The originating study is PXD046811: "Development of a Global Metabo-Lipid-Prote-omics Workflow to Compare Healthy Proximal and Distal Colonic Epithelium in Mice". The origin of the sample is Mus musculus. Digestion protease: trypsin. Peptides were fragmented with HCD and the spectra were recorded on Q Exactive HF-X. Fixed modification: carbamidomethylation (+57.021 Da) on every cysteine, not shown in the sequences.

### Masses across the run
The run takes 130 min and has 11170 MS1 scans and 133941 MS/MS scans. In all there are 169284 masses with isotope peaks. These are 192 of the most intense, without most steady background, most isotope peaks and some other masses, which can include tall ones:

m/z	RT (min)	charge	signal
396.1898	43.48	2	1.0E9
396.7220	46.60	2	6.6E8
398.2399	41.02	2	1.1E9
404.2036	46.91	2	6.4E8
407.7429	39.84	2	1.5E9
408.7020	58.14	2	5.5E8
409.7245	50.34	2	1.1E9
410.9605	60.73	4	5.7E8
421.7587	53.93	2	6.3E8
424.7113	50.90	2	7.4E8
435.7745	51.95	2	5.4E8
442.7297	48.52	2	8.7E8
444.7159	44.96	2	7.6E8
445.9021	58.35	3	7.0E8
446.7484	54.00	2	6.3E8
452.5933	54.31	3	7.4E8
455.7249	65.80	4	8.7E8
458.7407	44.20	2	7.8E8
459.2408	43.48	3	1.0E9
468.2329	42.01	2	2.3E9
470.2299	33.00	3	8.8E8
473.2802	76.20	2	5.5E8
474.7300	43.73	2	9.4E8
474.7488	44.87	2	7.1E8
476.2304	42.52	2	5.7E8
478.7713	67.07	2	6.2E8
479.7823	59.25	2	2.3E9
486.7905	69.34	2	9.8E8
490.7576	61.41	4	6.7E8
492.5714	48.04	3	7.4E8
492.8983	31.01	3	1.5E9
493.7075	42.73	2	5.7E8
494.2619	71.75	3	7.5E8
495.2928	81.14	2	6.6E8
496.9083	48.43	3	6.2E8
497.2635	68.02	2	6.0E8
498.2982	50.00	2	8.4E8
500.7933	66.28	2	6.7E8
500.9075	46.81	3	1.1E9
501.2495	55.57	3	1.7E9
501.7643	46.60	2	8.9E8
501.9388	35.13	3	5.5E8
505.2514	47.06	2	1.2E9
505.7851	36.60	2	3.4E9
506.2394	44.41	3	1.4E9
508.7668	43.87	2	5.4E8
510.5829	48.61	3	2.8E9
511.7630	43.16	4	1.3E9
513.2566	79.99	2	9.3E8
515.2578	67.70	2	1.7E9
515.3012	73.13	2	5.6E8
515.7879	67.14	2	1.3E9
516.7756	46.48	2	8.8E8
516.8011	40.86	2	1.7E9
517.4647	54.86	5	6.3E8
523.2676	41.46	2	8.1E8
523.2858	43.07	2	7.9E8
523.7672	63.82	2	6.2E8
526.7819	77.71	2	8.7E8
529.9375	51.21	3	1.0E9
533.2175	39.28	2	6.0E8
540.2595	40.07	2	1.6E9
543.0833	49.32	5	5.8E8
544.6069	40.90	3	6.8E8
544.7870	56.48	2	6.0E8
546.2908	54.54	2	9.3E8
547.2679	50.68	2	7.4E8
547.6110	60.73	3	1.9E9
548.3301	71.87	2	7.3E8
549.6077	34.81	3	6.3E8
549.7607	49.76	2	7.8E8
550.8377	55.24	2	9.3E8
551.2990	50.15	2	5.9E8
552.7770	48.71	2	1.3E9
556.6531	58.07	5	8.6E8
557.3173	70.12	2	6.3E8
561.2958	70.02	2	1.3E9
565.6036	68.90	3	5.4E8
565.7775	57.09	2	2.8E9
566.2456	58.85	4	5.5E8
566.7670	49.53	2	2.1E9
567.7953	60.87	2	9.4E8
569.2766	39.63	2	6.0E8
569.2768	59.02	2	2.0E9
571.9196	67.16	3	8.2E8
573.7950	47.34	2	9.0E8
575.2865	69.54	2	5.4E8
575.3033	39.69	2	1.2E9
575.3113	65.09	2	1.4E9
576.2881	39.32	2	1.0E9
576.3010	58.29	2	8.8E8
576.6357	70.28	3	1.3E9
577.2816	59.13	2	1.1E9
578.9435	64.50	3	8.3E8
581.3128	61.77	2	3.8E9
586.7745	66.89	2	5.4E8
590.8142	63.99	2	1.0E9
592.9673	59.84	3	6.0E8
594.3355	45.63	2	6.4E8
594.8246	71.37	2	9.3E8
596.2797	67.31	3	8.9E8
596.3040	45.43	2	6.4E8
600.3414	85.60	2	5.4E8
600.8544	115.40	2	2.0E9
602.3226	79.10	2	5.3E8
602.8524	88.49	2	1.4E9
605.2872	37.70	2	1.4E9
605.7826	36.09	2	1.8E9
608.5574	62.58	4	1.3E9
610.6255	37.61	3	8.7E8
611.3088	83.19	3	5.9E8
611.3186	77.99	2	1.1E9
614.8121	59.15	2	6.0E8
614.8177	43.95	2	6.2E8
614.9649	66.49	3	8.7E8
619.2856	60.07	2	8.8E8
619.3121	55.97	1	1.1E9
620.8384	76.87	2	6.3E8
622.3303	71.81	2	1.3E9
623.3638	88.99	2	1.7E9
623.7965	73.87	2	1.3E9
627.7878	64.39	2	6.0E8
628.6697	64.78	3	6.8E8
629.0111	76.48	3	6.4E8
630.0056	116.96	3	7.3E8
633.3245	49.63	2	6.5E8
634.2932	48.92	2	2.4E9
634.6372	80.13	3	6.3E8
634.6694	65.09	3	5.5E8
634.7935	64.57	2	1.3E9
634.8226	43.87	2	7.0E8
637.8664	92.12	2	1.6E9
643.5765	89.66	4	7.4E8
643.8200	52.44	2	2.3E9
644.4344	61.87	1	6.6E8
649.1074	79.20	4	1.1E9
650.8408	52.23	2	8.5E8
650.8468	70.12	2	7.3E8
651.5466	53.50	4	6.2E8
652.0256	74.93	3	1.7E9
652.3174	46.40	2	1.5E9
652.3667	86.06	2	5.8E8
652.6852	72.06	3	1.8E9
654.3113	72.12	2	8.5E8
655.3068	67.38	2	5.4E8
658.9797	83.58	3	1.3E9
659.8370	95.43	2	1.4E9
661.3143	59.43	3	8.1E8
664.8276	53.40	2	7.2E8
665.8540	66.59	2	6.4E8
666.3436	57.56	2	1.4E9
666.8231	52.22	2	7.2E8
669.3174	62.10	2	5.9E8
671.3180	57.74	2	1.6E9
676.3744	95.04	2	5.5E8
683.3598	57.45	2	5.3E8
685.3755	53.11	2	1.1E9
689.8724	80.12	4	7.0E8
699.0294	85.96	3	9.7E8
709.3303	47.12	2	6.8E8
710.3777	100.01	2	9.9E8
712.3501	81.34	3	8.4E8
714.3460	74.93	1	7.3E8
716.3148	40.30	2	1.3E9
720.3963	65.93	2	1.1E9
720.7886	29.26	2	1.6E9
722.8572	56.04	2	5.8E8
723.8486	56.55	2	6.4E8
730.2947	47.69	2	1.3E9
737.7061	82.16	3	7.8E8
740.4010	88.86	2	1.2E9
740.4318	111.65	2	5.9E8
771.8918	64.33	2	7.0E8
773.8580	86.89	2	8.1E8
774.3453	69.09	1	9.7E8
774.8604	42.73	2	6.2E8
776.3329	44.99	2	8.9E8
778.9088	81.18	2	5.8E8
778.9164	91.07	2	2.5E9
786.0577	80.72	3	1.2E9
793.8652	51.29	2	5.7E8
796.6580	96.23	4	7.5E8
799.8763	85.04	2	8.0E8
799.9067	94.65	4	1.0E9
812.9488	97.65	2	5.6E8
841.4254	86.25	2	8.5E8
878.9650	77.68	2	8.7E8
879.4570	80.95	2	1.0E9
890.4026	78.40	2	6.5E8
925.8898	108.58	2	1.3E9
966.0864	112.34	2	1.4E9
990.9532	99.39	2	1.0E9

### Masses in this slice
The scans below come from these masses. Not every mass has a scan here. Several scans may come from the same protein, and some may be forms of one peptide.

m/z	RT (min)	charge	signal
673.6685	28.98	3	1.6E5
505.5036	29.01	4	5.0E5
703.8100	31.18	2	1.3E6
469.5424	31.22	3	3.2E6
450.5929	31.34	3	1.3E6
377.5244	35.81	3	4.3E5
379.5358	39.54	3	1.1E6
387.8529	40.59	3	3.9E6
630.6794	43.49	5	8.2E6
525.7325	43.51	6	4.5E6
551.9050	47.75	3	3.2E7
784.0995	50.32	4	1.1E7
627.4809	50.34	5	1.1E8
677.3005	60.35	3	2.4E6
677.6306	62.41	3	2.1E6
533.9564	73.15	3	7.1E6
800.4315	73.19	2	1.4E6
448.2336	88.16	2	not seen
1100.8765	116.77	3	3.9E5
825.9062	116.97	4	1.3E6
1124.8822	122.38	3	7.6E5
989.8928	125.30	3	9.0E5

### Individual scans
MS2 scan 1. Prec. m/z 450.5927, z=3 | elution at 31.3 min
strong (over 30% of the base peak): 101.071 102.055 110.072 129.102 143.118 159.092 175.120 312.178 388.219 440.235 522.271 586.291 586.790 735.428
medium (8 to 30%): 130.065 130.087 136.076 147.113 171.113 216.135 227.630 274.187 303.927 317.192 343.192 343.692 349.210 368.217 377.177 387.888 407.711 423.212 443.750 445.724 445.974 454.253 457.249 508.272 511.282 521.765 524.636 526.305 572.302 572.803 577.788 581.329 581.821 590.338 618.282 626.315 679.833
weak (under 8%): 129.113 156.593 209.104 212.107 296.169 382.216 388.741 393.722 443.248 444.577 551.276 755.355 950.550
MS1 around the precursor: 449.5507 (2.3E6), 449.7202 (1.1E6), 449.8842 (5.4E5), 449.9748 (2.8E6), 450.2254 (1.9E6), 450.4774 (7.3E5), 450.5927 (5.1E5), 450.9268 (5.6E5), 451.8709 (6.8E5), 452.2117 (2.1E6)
Possible sequences:
  GIQTSKPALHAAR	very high, 99%
From: Syntaxin-5 (Stx5, Q8K1E0)
Fragment assignments:
175.120  y(1)
317.192  y(3)
454.253  y(4)
227.630  y(4)(2+)
735.428  y(7)
368.217  y(7)(2+)
950.550  y(9)
526.305  y(10)(2+)
590.338  y(11)(2+)
171.113  b(2)
581.329  y(11)-18(2+)
581.821  y(11)-17(2+)
143.118  a(2)
101.071  immonium Q
110.072  immonium H
129.113  immonium R

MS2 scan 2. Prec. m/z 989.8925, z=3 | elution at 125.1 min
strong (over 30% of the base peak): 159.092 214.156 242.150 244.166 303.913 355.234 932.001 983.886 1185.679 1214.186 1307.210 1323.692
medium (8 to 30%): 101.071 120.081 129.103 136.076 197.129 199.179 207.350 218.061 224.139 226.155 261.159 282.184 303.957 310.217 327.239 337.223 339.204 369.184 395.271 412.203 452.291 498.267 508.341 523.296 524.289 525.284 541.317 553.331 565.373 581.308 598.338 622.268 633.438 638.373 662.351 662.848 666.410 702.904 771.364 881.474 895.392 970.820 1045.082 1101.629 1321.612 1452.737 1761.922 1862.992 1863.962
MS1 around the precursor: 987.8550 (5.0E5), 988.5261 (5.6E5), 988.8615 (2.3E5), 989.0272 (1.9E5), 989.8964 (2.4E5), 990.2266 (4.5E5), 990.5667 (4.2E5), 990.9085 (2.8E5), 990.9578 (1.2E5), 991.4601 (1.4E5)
Possible sequences:
  QLLWGPALLITPVLEPGKTEVTGYFPK	high, 90%
From: Lysosomal alpha-glucosidase (Gaa, P70699)
Fragment assignments:
244.166  y(2)
1323.692  y(12)
662.351  y(12)(2+)
1452.737  y(13)
1761.922  y(16)
881.474  y(16)(2+)
1862.992  y(17)
932.001  y(17)(2+)
1045.082  y(19)(2+)
1101.629  y(20)(2+)
1185.679  y(22)(2+)
1214.186  y(23)(2+)
1307.210  y(24)(2+)
242.150  b(2)
355.234  b(3)
541.317  b(4)
598.338  b(5)
129.103  y(1)-18
226.155  y(2)-18
224.139  b(2)-18
337.223  b(3)-18
523.296  b(4)-18
524.289  b(4)-17
581.308  b(5)-17
101.071  a(1)
214.156  a(2)
327.239  a(3)
983.886  precursor-18(3+)
197.129  internal PV
282.184  internal PAL
339.204  internal GPAL
120.081  immonium F
136.076  immonium Y
159.092  immonium W
662.848  y(12)(2+) M+1

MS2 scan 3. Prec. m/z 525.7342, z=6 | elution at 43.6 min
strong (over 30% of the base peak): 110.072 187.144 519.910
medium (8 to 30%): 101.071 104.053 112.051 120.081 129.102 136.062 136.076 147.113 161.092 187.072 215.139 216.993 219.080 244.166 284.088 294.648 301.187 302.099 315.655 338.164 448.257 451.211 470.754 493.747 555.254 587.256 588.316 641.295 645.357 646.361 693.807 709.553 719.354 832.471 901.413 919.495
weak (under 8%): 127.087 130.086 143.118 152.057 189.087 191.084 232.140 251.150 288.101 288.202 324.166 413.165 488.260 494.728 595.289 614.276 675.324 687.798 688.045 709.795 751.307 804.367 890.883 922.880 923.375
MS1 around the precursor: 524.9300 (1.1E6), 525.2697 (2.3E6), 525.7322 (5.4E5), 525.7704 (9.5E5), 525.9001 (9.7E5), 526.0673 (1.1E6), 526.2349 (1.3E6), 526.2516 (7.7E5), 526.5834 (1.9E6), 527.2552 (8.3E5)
Possible sequences:
  TLTSGGHAEHEGKPYCNHPCYSAM[Oxidation]FGPK	high, 90%
From: Cysteine-rich protein 1 (Crip1, P63254)
Fragment assignments:
147.113  y(1)
244.166  y(2)
301.187  y(3)
448.257  y(4)
595.289  y(5)
587.256  y(10)(2+)
922.880  y(15)(2+)
215.139  b(2)
129.102  y(1)-18
130.086  y(1)-17
555.254  y(10)-64(2+)
890.883  y(15)-64(2+)
187.144  a(2)
104.053  immonium M
110.072  immonium H
120.081  immonium F
136.076  immonium Y
923.375  y(15)(2+) M+1

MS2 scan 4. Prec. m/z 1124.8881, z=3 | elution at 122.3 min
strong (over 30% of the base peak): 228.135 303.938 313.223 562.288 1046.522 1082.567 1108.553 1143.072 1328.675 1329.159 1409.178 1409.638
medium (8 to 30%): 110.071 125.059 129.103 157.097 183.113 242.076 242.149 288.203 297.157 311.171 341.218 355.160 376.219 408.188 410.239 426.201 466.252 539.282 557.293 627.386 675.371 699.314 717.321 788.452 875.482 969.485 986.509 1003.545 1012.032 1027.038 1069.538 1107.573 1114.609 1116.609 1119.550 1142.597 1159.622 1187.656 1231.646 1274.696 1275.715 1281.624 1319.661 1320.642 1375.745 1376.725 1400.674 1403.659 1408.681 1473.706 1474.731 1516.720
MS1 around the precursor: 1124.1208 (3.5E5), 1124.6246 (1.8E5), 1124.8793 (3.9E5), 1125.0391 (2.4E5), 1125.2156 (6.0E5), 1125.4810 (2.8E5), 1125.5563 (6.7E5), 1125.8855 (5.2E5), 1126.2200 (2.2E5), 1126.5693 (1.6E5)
Possible sequences:
  VGALSECPFQGDDSIHNAVTSALQSILGEQTK	very high, 99%
From: Thrombospondin-3 (Thbs3, Q05895)
Fragment assignments:
376.219  y(3)
562.288  y(5)
675.371  y(6)
788.452  y(7)
875.482  y(8)
1003.545  y(9)
1187.656  y(11)
1274.696  y(12)
1375.745  y(13)
1328.675  y(25)(2+)
1408.681  y(26)(2+)
1516.720  y(28)(2+)
157.097  b(2)
228.135  b(3)
341.218  b(4)
557.293  b(6)
717.321  b(7)
986.509  y(9)-17
1319.661  y(25)-18(2+)
410.239  b(5)-18
539.282  b(6)-18
699.314  b(7)-18
129.103  a(2)
313.223  a(4)
242.149  internal GAL
110.071  immonium H
1409.178  y(26)(2+) M+1

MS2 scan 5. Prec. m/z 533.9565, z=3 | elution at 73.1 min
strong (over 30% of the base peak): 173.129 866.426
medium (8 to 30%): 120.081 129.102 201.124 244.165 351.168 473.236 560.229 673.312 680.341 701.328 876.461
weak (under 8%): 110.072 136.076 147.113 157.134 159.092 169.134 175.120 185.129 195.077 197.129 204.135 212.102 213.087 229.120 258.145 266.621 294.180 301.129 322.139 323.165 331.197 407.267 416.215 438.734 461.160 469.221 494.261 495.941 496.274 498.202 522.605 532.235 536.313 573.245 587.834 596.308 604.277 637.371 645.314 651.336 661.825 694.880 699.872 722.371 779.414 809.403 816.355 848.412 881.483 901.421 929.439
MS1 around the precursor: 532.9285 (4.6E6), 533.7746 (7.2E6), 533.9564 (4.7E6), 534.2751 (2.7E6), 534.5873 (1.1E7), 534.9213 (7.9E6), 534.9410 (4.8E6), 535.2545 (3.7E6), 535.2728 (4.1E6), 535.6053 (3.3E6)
Possible sequences:
  NPDVGLKPVWYSPK	very high, 99%
From: Bifunctional glutamate/proline--tRNA ligase (Eprs1, Q8CGC7)
Fragment assignments:
147.113  y(1)
244.165  y(2)
331.197  y(3)
494.261  y(4)
680.341  y(5)
779.414  y(6)
876.461  y(7)
438.734  y(7)(2+)
587.834  y(10)(2+)
637.371  y(11)(2+)
694.880  y(12)(2+)
495.941  y(13)(3+)
212.102  b(2)
596.308  b(6)
129.102  y(1)-18
195.077  b(2)-17
136.076  immonium Y
159.092  immonium W
496.274  y(13)(3+) M+1
Probably co-isolated: HYCVILDPMGPDGK, 3+, precursor 534.59. Ions: y(2) 204.135, b(2) 301.129, y(4) 416.215, b(3) 461.160, y(5) 473.236, b(4) 560.229, y(6) 604.277, b(5) 673.312, y(7) 701.328, y(8) 816.355, b(7) 901.421, y(9) 929.439

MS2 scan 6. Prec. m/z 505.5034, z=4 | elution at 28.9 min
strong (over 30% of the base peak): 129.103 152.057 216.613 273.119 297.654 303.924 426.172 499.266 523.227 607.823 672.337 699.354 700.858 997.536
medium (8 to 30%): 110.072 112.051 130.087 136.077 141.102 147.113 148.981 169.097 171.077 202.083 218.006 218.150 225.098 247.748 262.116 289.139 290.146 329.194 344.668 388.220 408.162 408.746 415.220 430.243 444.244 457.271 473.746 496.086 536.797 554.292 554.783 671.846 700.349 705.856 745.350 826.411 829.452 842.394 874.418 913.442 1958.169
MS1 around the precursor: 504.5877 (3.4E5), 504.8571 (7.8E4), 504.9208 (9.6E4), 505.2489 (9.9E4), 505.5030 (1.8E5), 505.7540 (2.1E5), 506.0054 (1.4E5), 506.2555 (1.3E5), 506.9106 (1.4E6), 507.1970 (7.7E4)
Possible sequences:
  SHSNPVSNAQPAGAEKPEAK	high, 90%
From: Bifunctional glutamate/proline--tRNA ligase (Eprs1, Q8CGC7)
Fragment assignments:
147.113  y(1)
218.150  y(2)
444.244  y(4)
829.452  y(8)
415.220  y(8)(2+)
997.536  y(10)
499.266  y(10)(2+)
699.354  y(14)(2+)
225.098  b(2)
426.172  b(4)
523.227  b(5)
262.116  b(5)(2+)
129.103  y(1)-18
130.087  y(1)-17
554.292  y(11)-18(2+)
554.783  y(11)-17(2+)
408.162  b(4)-18
273.119  internal SNA
110.072  immonium H

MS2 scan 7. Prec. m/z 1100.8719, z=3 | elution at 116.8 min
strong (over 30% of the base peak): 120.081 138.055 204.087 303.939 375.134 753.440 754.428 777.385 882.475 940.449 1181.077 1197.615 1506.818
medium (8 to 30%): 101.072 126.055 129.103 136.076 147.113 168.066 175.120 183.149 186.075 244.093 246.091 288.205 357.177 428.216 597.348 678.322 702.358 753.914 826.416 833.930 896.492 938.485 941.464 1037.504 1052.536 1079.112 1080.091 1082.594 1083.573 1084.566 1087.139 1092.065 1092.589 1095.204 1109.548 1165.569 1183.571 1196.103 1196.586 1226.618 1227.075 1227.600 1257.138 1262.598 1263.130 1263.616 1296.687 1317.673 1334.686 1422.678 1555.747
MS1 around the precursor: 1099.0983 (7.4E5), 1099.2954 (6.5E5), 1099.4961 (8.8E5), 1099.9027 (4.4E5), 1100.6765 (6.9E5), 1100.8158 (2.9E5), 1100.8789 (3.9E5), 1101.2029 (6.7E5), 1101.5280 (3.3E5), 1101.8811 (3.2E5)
Possible sequences:
  TGNKYNVYPTYDFACPIVDSIEGVTHALR	very high, 99%
From: Bifunctional glutamate/proline--tRNA ligase (Eprs1, Q8CGC7)
Fragment assignments:
175.120  y(1)
288.205  y(2)
597.348  y(5)
753.440  y(7)
882.475  y(8)
1082.594  y(10)
1197.615  y(11)
1296.687  y(12)
1506.818  y(14)
753.914  y(14)(2+)
833.930  y(15)(2+)
1181.077  y(21)(2+)
1262.598  y(22)(2+)
678.322  b(6)
777.385  b(7)
940.449  b(8)
1037.504  b(9)
1095.204  precursor-17(3+)
120.081  immonium F
136.076  immonium Y

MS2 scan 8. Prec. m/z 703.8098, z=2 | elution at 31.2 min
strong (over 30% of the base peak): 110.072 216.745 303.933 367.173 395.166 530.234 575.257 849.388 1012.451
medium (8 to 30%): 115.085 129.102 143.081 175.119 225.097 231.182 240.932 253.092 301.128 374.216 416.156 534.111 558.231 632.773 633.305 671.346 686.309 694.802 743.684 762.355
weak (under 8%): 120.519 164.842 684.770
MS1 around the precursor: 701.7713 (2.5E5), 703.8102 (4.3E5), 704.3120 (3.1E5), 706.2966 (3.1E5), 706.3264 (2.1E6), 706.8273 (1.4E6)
Possible sequences:
  AADHYSEQMAQR	very high, 99%
From: Guanylate-binding protein 9 (Gbp9, Q8BTS3) (or a close relative)
Fragment assignments:
175.119  y(1)
374.216  y(3)
633.305  y(5)
762.355  y(6)
849.388  y(7)
1012.451  y(8)
575.257  y(9)(2+)
632.773  y(10)(2+)
143.081  b(2)
395.166  b(4)
558.231  b(5)
115.085  a(2)
367.173  a(4)
530.234  a(5)
694.802  precursor-18(2+)
225.097  internal DH-28
253.092  internal DH
301.128  internal HY
416.156  internal DHY
110.072  immonium H

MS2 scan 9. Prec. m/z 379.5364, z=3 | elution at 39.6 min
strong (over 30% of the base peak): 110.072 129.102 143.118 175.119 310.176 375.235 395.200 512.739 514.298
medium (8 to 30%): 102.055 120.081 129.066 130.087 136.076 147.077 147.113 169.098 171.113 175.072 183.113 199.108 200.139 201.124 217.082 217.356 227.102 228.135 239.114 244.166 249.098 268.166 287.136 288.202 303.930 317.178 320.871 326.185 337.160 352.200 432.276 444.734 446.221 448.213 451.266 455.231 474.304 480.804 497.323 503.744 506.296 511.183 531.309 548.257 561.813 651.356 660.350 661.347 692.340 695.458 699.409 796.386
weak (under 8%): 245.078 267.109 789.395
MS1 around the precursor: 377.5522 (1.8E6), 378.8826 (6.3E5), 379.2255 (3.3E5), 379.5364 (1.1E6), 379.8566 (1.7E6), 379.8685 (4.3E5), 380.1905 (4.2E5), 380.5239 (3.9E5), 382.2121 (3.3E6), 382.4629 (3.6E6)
Possible sequences:
  LNLENKDYK	high, 90%
From: Bifunctional glutamate/proline--tRNA ligase (Eprs1, Q8CGC7)
Fragment assignments:
147.113  y(1)
310.176  y(2)
796.386  y(6)
228.135  b(2)
129.102  y(1)-18
130.087  y(1)-17
147.077  y(2)-17(2+)
503.744  y(8)-17(2+)
200.139  a(2)
102.055  immonium E
136.076  immonium Y
Probably co-isolated: AQHPNIVTVR, 3+, precursor 378.88. Ions: y(1) 175.119, b(3) 337.160, y(3) 375.235, y(4) 474.304, b(5) 548.257, b(6) 661.347

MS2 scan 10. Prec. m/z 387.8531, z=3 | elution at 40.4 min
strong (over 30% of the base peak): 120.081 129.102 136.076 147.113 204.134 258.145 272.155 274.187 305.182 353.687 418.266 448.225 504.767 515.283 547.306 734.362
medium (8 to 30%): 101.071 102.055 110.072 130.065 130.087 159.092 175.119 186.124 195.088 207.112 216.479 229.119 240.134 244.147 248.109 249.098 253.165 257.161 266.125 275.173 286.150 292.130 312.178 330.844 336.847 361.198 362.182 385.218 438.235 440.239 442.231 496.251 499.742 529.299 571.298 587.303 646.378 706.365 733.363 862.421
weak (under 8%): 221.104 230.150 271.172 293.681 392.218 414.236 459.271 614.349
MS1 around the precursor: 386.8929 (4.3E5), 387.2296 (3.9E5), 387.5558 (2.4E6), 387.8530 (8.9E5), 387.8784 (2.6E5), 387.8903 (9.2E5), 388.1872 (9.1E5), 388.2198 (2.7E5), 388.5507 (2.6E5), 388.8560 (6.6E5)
Possible sequences:
  YAGHWTGDVR	very high, 99%
From: Lysosomal alpha-glucosidase (Gaa, P70699)
Fragment assignments:
175.119  y(1)
274.187  y(2)
733.363  y(6)
499.742  y(9)(2+)
292.130  b(3)
257.161  y(2)-17
207.112  a(2)
110.072  immonium H
136.076  immonium Y
159.092  immonium W
Probably co-isolated: TKEGVVEITGK, 3+, precursor 387.56. Ions: y(1) 147.113, y(2) 204.134, b(2) 230.150, y(3) 305.182, y(4) 418.266, b(5) 515.283, y(5) 547.306, b(6) 614.349, y(6) 646.378

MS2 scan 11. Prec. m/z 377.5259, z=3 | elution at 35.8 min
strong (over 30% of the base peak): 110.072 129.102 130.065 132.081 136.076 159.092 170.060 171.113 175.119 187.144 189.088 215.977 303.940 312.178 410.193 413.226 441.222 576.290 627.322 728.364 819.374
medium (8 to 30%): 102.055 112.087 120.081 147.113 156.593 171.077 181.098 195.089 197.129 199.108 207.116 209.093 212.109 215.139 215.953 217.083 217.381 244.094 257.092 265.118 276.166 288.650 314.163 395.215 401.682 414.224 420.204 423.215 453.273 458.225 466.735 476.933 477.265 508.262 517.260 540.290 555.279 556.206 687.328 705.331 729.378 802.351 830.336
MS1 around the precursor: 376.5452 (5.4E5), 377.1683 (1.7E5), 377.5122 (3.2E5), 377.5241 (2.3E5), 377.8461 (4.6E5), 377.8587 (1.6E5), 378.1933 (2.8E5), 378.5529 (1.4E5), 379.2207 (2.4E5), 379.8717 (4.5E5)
Possible sequences:
  PTLNEYHTR	very high, 99%
From: Apolipoprotein A-I (Apoa1, Q00623)
Fragment assignments:
175.119  y(1)
276.166  y(2)
413.226  y(3)
207.116  y(3)(2+)
576.290  y(4)
288.650  y(4)(2+)
705.331  y(5)
819.374  y(6)
410.193  y(6)(2+)
466.735  y(7)(2+)
517.260  y(8)(2+)
199.108  b(2)
555.279  b(5)
395.215  y(3)-18
687.328  y(5)-18
802.351  y(6)-17
401.682  y(6)-17(2+)
458.225  y(7)-17(2+)
181.098  b(2)-18
171.113  a(2)
102.055  immonium E
110.072  immonium H
112.087  immonium R-17
136.076  immonium Y

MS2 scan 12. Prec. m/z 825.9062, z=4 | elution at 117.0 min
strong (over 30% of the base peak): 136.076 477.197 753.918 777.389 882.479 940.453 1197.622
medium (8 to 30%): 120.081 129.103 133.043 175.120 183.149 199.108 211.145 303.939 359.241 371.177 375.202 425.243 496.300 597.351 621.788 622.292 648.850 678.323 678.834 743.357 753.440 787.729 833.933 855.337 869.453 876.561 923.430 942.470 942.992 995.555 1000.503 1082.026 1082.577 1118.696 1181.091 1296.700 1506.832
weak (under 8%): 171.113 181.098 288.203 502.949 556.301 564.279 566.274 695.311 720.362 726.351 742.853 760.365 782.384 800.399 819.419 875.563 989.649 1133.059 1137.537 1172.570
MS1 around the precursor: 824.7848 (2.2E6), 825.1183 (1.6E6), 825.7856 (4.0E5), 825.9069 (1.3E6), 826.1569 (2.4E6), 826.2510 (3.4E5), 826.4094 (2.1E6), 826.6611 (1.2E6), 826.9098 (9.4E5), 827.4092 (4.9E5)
The same neutral mass as scan 7, at another charge and at about the same time. The peaks in common include scan 7's y(7), y(8), y(11), y(12), y(14), y(14)(2+), y(15)(2+) and y(21)(2+).
Possible sequences:
  TGNKYNVYPTYDFACPIVDSIEGVTHALR	very high, 99%
From: Bifunctional glutamate/proline--tRNA ligase (Eprs1, Q8CGC7)
Fragment assignments:
175.120  y(1)
288.203  y(2)
359.241  y(3)
496.300  y(4)
597.351  y(5)
753.440  y(7)
882.479  y(8)
995.555  y(9)
1197.622  y(11)
1296.700  y(12)
648.850  y(12)(2+)
1506.832  y(14)
753.918  y(14)(2+)
502.949  y(14)(3+)
833.933  y(15)(2+)
556.301  y(15)(3+)
869.453  y(16)(2+)
942.992  y(17)(2+)
1000.503  y(18)(2+)
1082.026  y(19)(2+)
1181.091  y(21)(2+)
787.729  y(21)(3+)
564.279  b(5)
678.323  b(6)
777.389  b(7)
940.453  b(8)
1172.570  y(21)-17(2+)
760.365  b(7)-17
923.430  b(8)-17
171.113  internal PT-28
181.098  internal PT-18
183.149  internal PI-28
199.108  internal PT
211.145  internal PI
371.177  internal CPI
425.243  internal PIVD
477.197  internal PTYD
120.081  immonium F
133.043  immonium C(cam)
136.076  immonium Y

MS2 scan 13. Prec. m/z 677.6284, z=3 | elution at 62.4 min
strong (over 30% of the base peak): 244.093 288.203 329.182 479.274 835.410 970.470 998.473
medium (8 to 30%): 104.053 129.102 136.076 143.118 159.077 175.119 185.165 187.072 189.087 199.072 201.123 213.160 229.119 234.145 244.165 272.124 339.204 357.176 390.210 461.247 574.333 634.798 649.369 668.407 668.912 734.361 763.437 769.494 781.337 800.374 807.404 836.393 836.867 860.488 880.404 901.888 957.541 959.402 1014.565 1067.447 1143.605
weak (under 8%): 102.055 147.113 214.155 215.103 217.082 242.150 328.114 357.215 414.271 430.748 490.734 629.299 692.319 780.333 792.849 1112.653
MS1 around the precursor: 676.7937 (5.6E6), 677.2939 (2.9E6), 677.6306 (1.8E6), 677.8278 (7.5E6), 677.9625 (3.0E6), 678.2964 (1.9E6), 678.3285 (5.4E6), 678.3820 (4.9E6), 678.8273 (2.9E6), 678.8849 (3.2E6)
Possible sequences:
  IDMSSNN[Deamidated]GCMRDPTLYR	low, 40%
From: Bifunctional glutamate/proline--tRNA ligase (Eprs1, Q8CGC7), if the peptide is right
Fragment assignments:
175.119  y(1)
649.369  y(5)
634.798  y(10)(2+)
692.319  y(11)(2+)
792.849  y(13)(2+)
901.888  y(15)(2+)
959.402  y(16)(2+)
229.119  b(2)
201.123  a(2)
104.053  immonium M
136.076  immonium Y

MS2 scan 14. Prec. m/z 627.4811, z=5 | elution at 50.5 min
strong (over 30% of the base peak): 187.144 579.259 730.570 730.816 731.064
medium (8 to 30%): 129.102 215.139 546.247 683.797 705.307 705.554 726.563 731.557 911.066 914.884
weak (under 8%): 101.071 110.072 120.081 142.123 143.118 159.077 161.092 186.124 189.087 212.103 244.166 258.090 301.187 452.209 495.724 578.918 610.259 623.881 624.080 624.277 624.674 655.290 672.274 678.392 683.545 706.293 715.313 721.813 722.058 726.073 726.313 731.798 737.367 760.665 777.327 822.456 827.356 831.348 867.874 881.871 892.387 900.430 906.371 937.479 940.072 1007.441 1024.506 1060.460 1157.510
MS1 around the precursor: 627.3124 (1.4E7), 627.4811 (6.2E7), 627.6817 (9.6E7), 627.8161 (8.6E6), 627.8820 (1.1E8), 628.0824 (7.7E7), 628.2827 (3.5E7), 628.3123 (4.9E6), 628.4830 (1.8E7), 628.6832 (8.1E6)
Against scan 3, this peptide measures about 15.99 Da lighter. The peaks in common include that scan's b(2), y(2) and y(3). Shifted by that mass, divided by the ion's charge: scan 3's y(10)(2+) to 579.259, y(15)(2+) to 914.884.
Possible sequences:
  TLTSGGHAEHEGKPYCNHPCYSAMFGPK	high, 90%
From: Cysteine-rich protein 1 (Crip1, P63254)
Fragment assignments:
244.166  y(2)
301.187  y(3)
737.367  y(7)
900.430  y(8)
1060.460  y(9)
1157.510  y(10)
579.259  y(10)(2+)
914.884  y(15)(2+)
610.259  y(15)(3+)
1007.441  y(17)(2+)
760.665  y(19)(3+)
827.356  y(21)(3+)
911.066  y(24)(3+)
940.072  y(25)(3+)
215.139  b(2)
129.102  y(1)-18
906.371  y(15)-17(2+)
187.144  a(2)
623.881  precursor-18(5+)
624.080  precursor-17(5+)
159.077  internal SA
161.092  internal TS-28
186.124  internal GK
189.087  internal TS
258.090  internal PC
110.072  immonium H
120.081  immonium F
624.277  precursor-17(5+) M+1

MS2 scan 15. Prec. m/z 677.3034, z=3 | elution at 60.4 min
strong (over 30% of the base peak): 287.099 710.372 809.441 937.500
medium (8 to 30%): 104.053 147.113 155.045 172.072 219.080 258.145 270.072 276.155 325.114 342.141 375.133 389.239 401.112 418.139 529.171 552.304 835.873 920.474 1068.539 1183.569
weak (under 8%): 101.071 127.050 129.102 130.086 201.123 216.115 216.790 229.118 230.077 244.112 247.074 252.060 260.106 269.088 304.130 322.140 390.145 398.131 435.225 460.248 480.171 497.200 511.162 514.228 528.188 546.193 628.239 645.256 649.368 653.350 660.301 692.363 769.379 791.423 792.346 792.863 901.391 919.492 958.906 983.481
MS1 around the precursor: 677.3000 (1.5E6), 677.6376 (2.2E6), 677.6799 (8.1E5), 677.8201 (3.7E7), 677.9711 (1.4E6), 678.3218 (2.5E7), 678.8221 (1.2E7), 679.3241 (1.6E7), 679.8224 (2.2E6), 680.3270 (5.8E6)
Possible sequences:
  IDMSSNNGCMRDPTLYR	high, 90%
From: Bifunctional glutamate/proline--tRNA ligase (Eprs1, Q8CGC7)
Fragment assignments:
649.368  y(5)
792.346  y(13)(2+)
835.873  y(14)(2+)
901.391  y(15)(2+)
958.906  y(16)(2+)
229.118  b(2)
201.123  a(2)
104.053  immonium M
Probably co-isolated: GNDMQVGTYIEK, 2+, precursor 677.82. Ions: y(1) 147.113, b(2) 172.072, y(2) 276.155, b(3) 287.099, y(3) 389.239, b(4) 418.139, y(4) 552.304, y(5) 653.350, y(6) 710.372, y(7) 809.441, y(8) 937.500, y(9) 1068.539, y(10) 1183.569

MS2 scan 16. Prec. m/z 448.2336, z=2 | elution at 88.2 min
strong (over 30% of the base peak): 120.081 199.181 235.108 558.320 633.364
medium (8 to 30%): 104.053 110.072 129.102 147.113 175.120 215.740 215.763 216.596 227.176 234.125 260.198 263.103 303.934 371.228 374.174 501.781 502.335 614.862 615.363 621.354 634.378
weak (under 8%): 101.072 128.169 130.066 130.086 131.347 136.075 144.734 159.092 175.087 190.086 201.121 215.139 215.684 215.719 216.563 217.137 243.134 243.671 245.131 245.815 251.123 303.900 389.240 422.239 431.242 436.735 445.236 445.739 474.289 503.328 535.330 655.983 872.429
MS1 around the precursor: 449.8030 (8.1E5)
Possible sequences:
  DFMLELK	very low, 35%
From: Guanylate-binding protein 9 (Gbp9, Q8BTS3) (or a close relative), if the peptide is right
Fragment assignments:
147.113  y(1)
260.198  y(2)
389.240  y(3)
633.364  y(5)
263.103  b(2)
129.102  y(1)-18
130.086  y(1)-17
371.228  y(3)-18
235.108  a(2)
374.174  internal MLE
104.053  immonium M
120.081  immonium F

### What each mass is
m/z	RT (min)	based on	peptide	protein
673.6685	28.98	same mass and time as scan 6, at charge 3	SHSNPVSNAQPAGAEKPEAK	Eprs1
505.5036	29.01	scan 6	SHSNPVSNAQPAGAEKPEAK	Eprs1
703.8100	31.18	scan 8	AADHYSEQMAQR	Gbp9 (or a close relative)
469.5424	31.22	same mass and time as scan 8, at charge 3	AADHYSEQMAQR	Gbp9 (or a close relative)
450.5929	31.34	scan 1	GIQTSKPALHAAR	Stx5
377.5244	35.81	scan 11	PTLNEYHTR	Apoa1
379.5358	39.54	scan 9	LNLENKDYK	Eprs1
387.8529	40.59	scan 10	YAGHWTGDVR	Gaa
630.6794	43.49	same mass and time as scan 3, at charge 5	TLTSGGHAEHEGKPYCNHPCYSAM[Oxidation]FGPK	Crip1
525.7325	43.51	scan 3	TLTSGGHAEHEGKPYCNHPCYSAM[Oxidation]FGPK	Crip1
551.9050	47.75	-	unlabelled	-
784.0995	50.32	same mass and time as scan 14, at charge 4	TLTSGGHAEHEGKPYCNHPCYSAMFGPK	Crip1
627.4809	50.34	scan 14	TLTSGGHAEHEGKPYCNHPCYSAMFGPK	Crip1
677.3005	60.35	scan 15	IDMSSNNGCMRDPTLYR	Eprs1
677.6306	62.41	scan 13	IDMSSNN[Deamidated]GCMRDPTLYR (only a guess)	Eprs1, if the peptide is right
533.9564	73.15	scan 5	NPDVGLKPVWYSPK	Eprs1
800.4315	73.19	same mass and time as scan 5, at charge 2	NPDVGLKPVWYSPK	Eprs1
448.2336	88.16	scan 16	DFMLELK (only a guess)	Gbp9 (or a close relative), if the peptide is right
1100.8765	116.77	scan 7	TGNKYNVYPTYDFACPIVDSIEGVTHALR	Eprs1
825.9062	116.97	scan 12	TGNKYNVYPTYDFACPIVDSIEGVTHALR	Eprs1
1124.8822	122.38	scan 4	VGALSECPFQGDDSIHNAVTSALQSILGEQTK	Thbs3
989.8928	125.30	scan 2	QLLWGPALLITPVLEPGKTEVTGYFPK	Gaa

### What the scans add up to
- Scans 2 and 10: 2 peptides of Lysosomal alpha-glucosidase (Gaa, P70699). These scans cover residues 609-618 and 743-769 of its 953 residues.
- Scans 5, 6, 7, 9, 12 and 15: 5 peptides of Bifunctional glutamate/proline--tRNA ligase (Eprs1, Q8CGC7). These scans cover residues 342-358, 367-395, 536-549, 594-602 and 883-902 of its 1512 residues. Scan 13 may belong here too.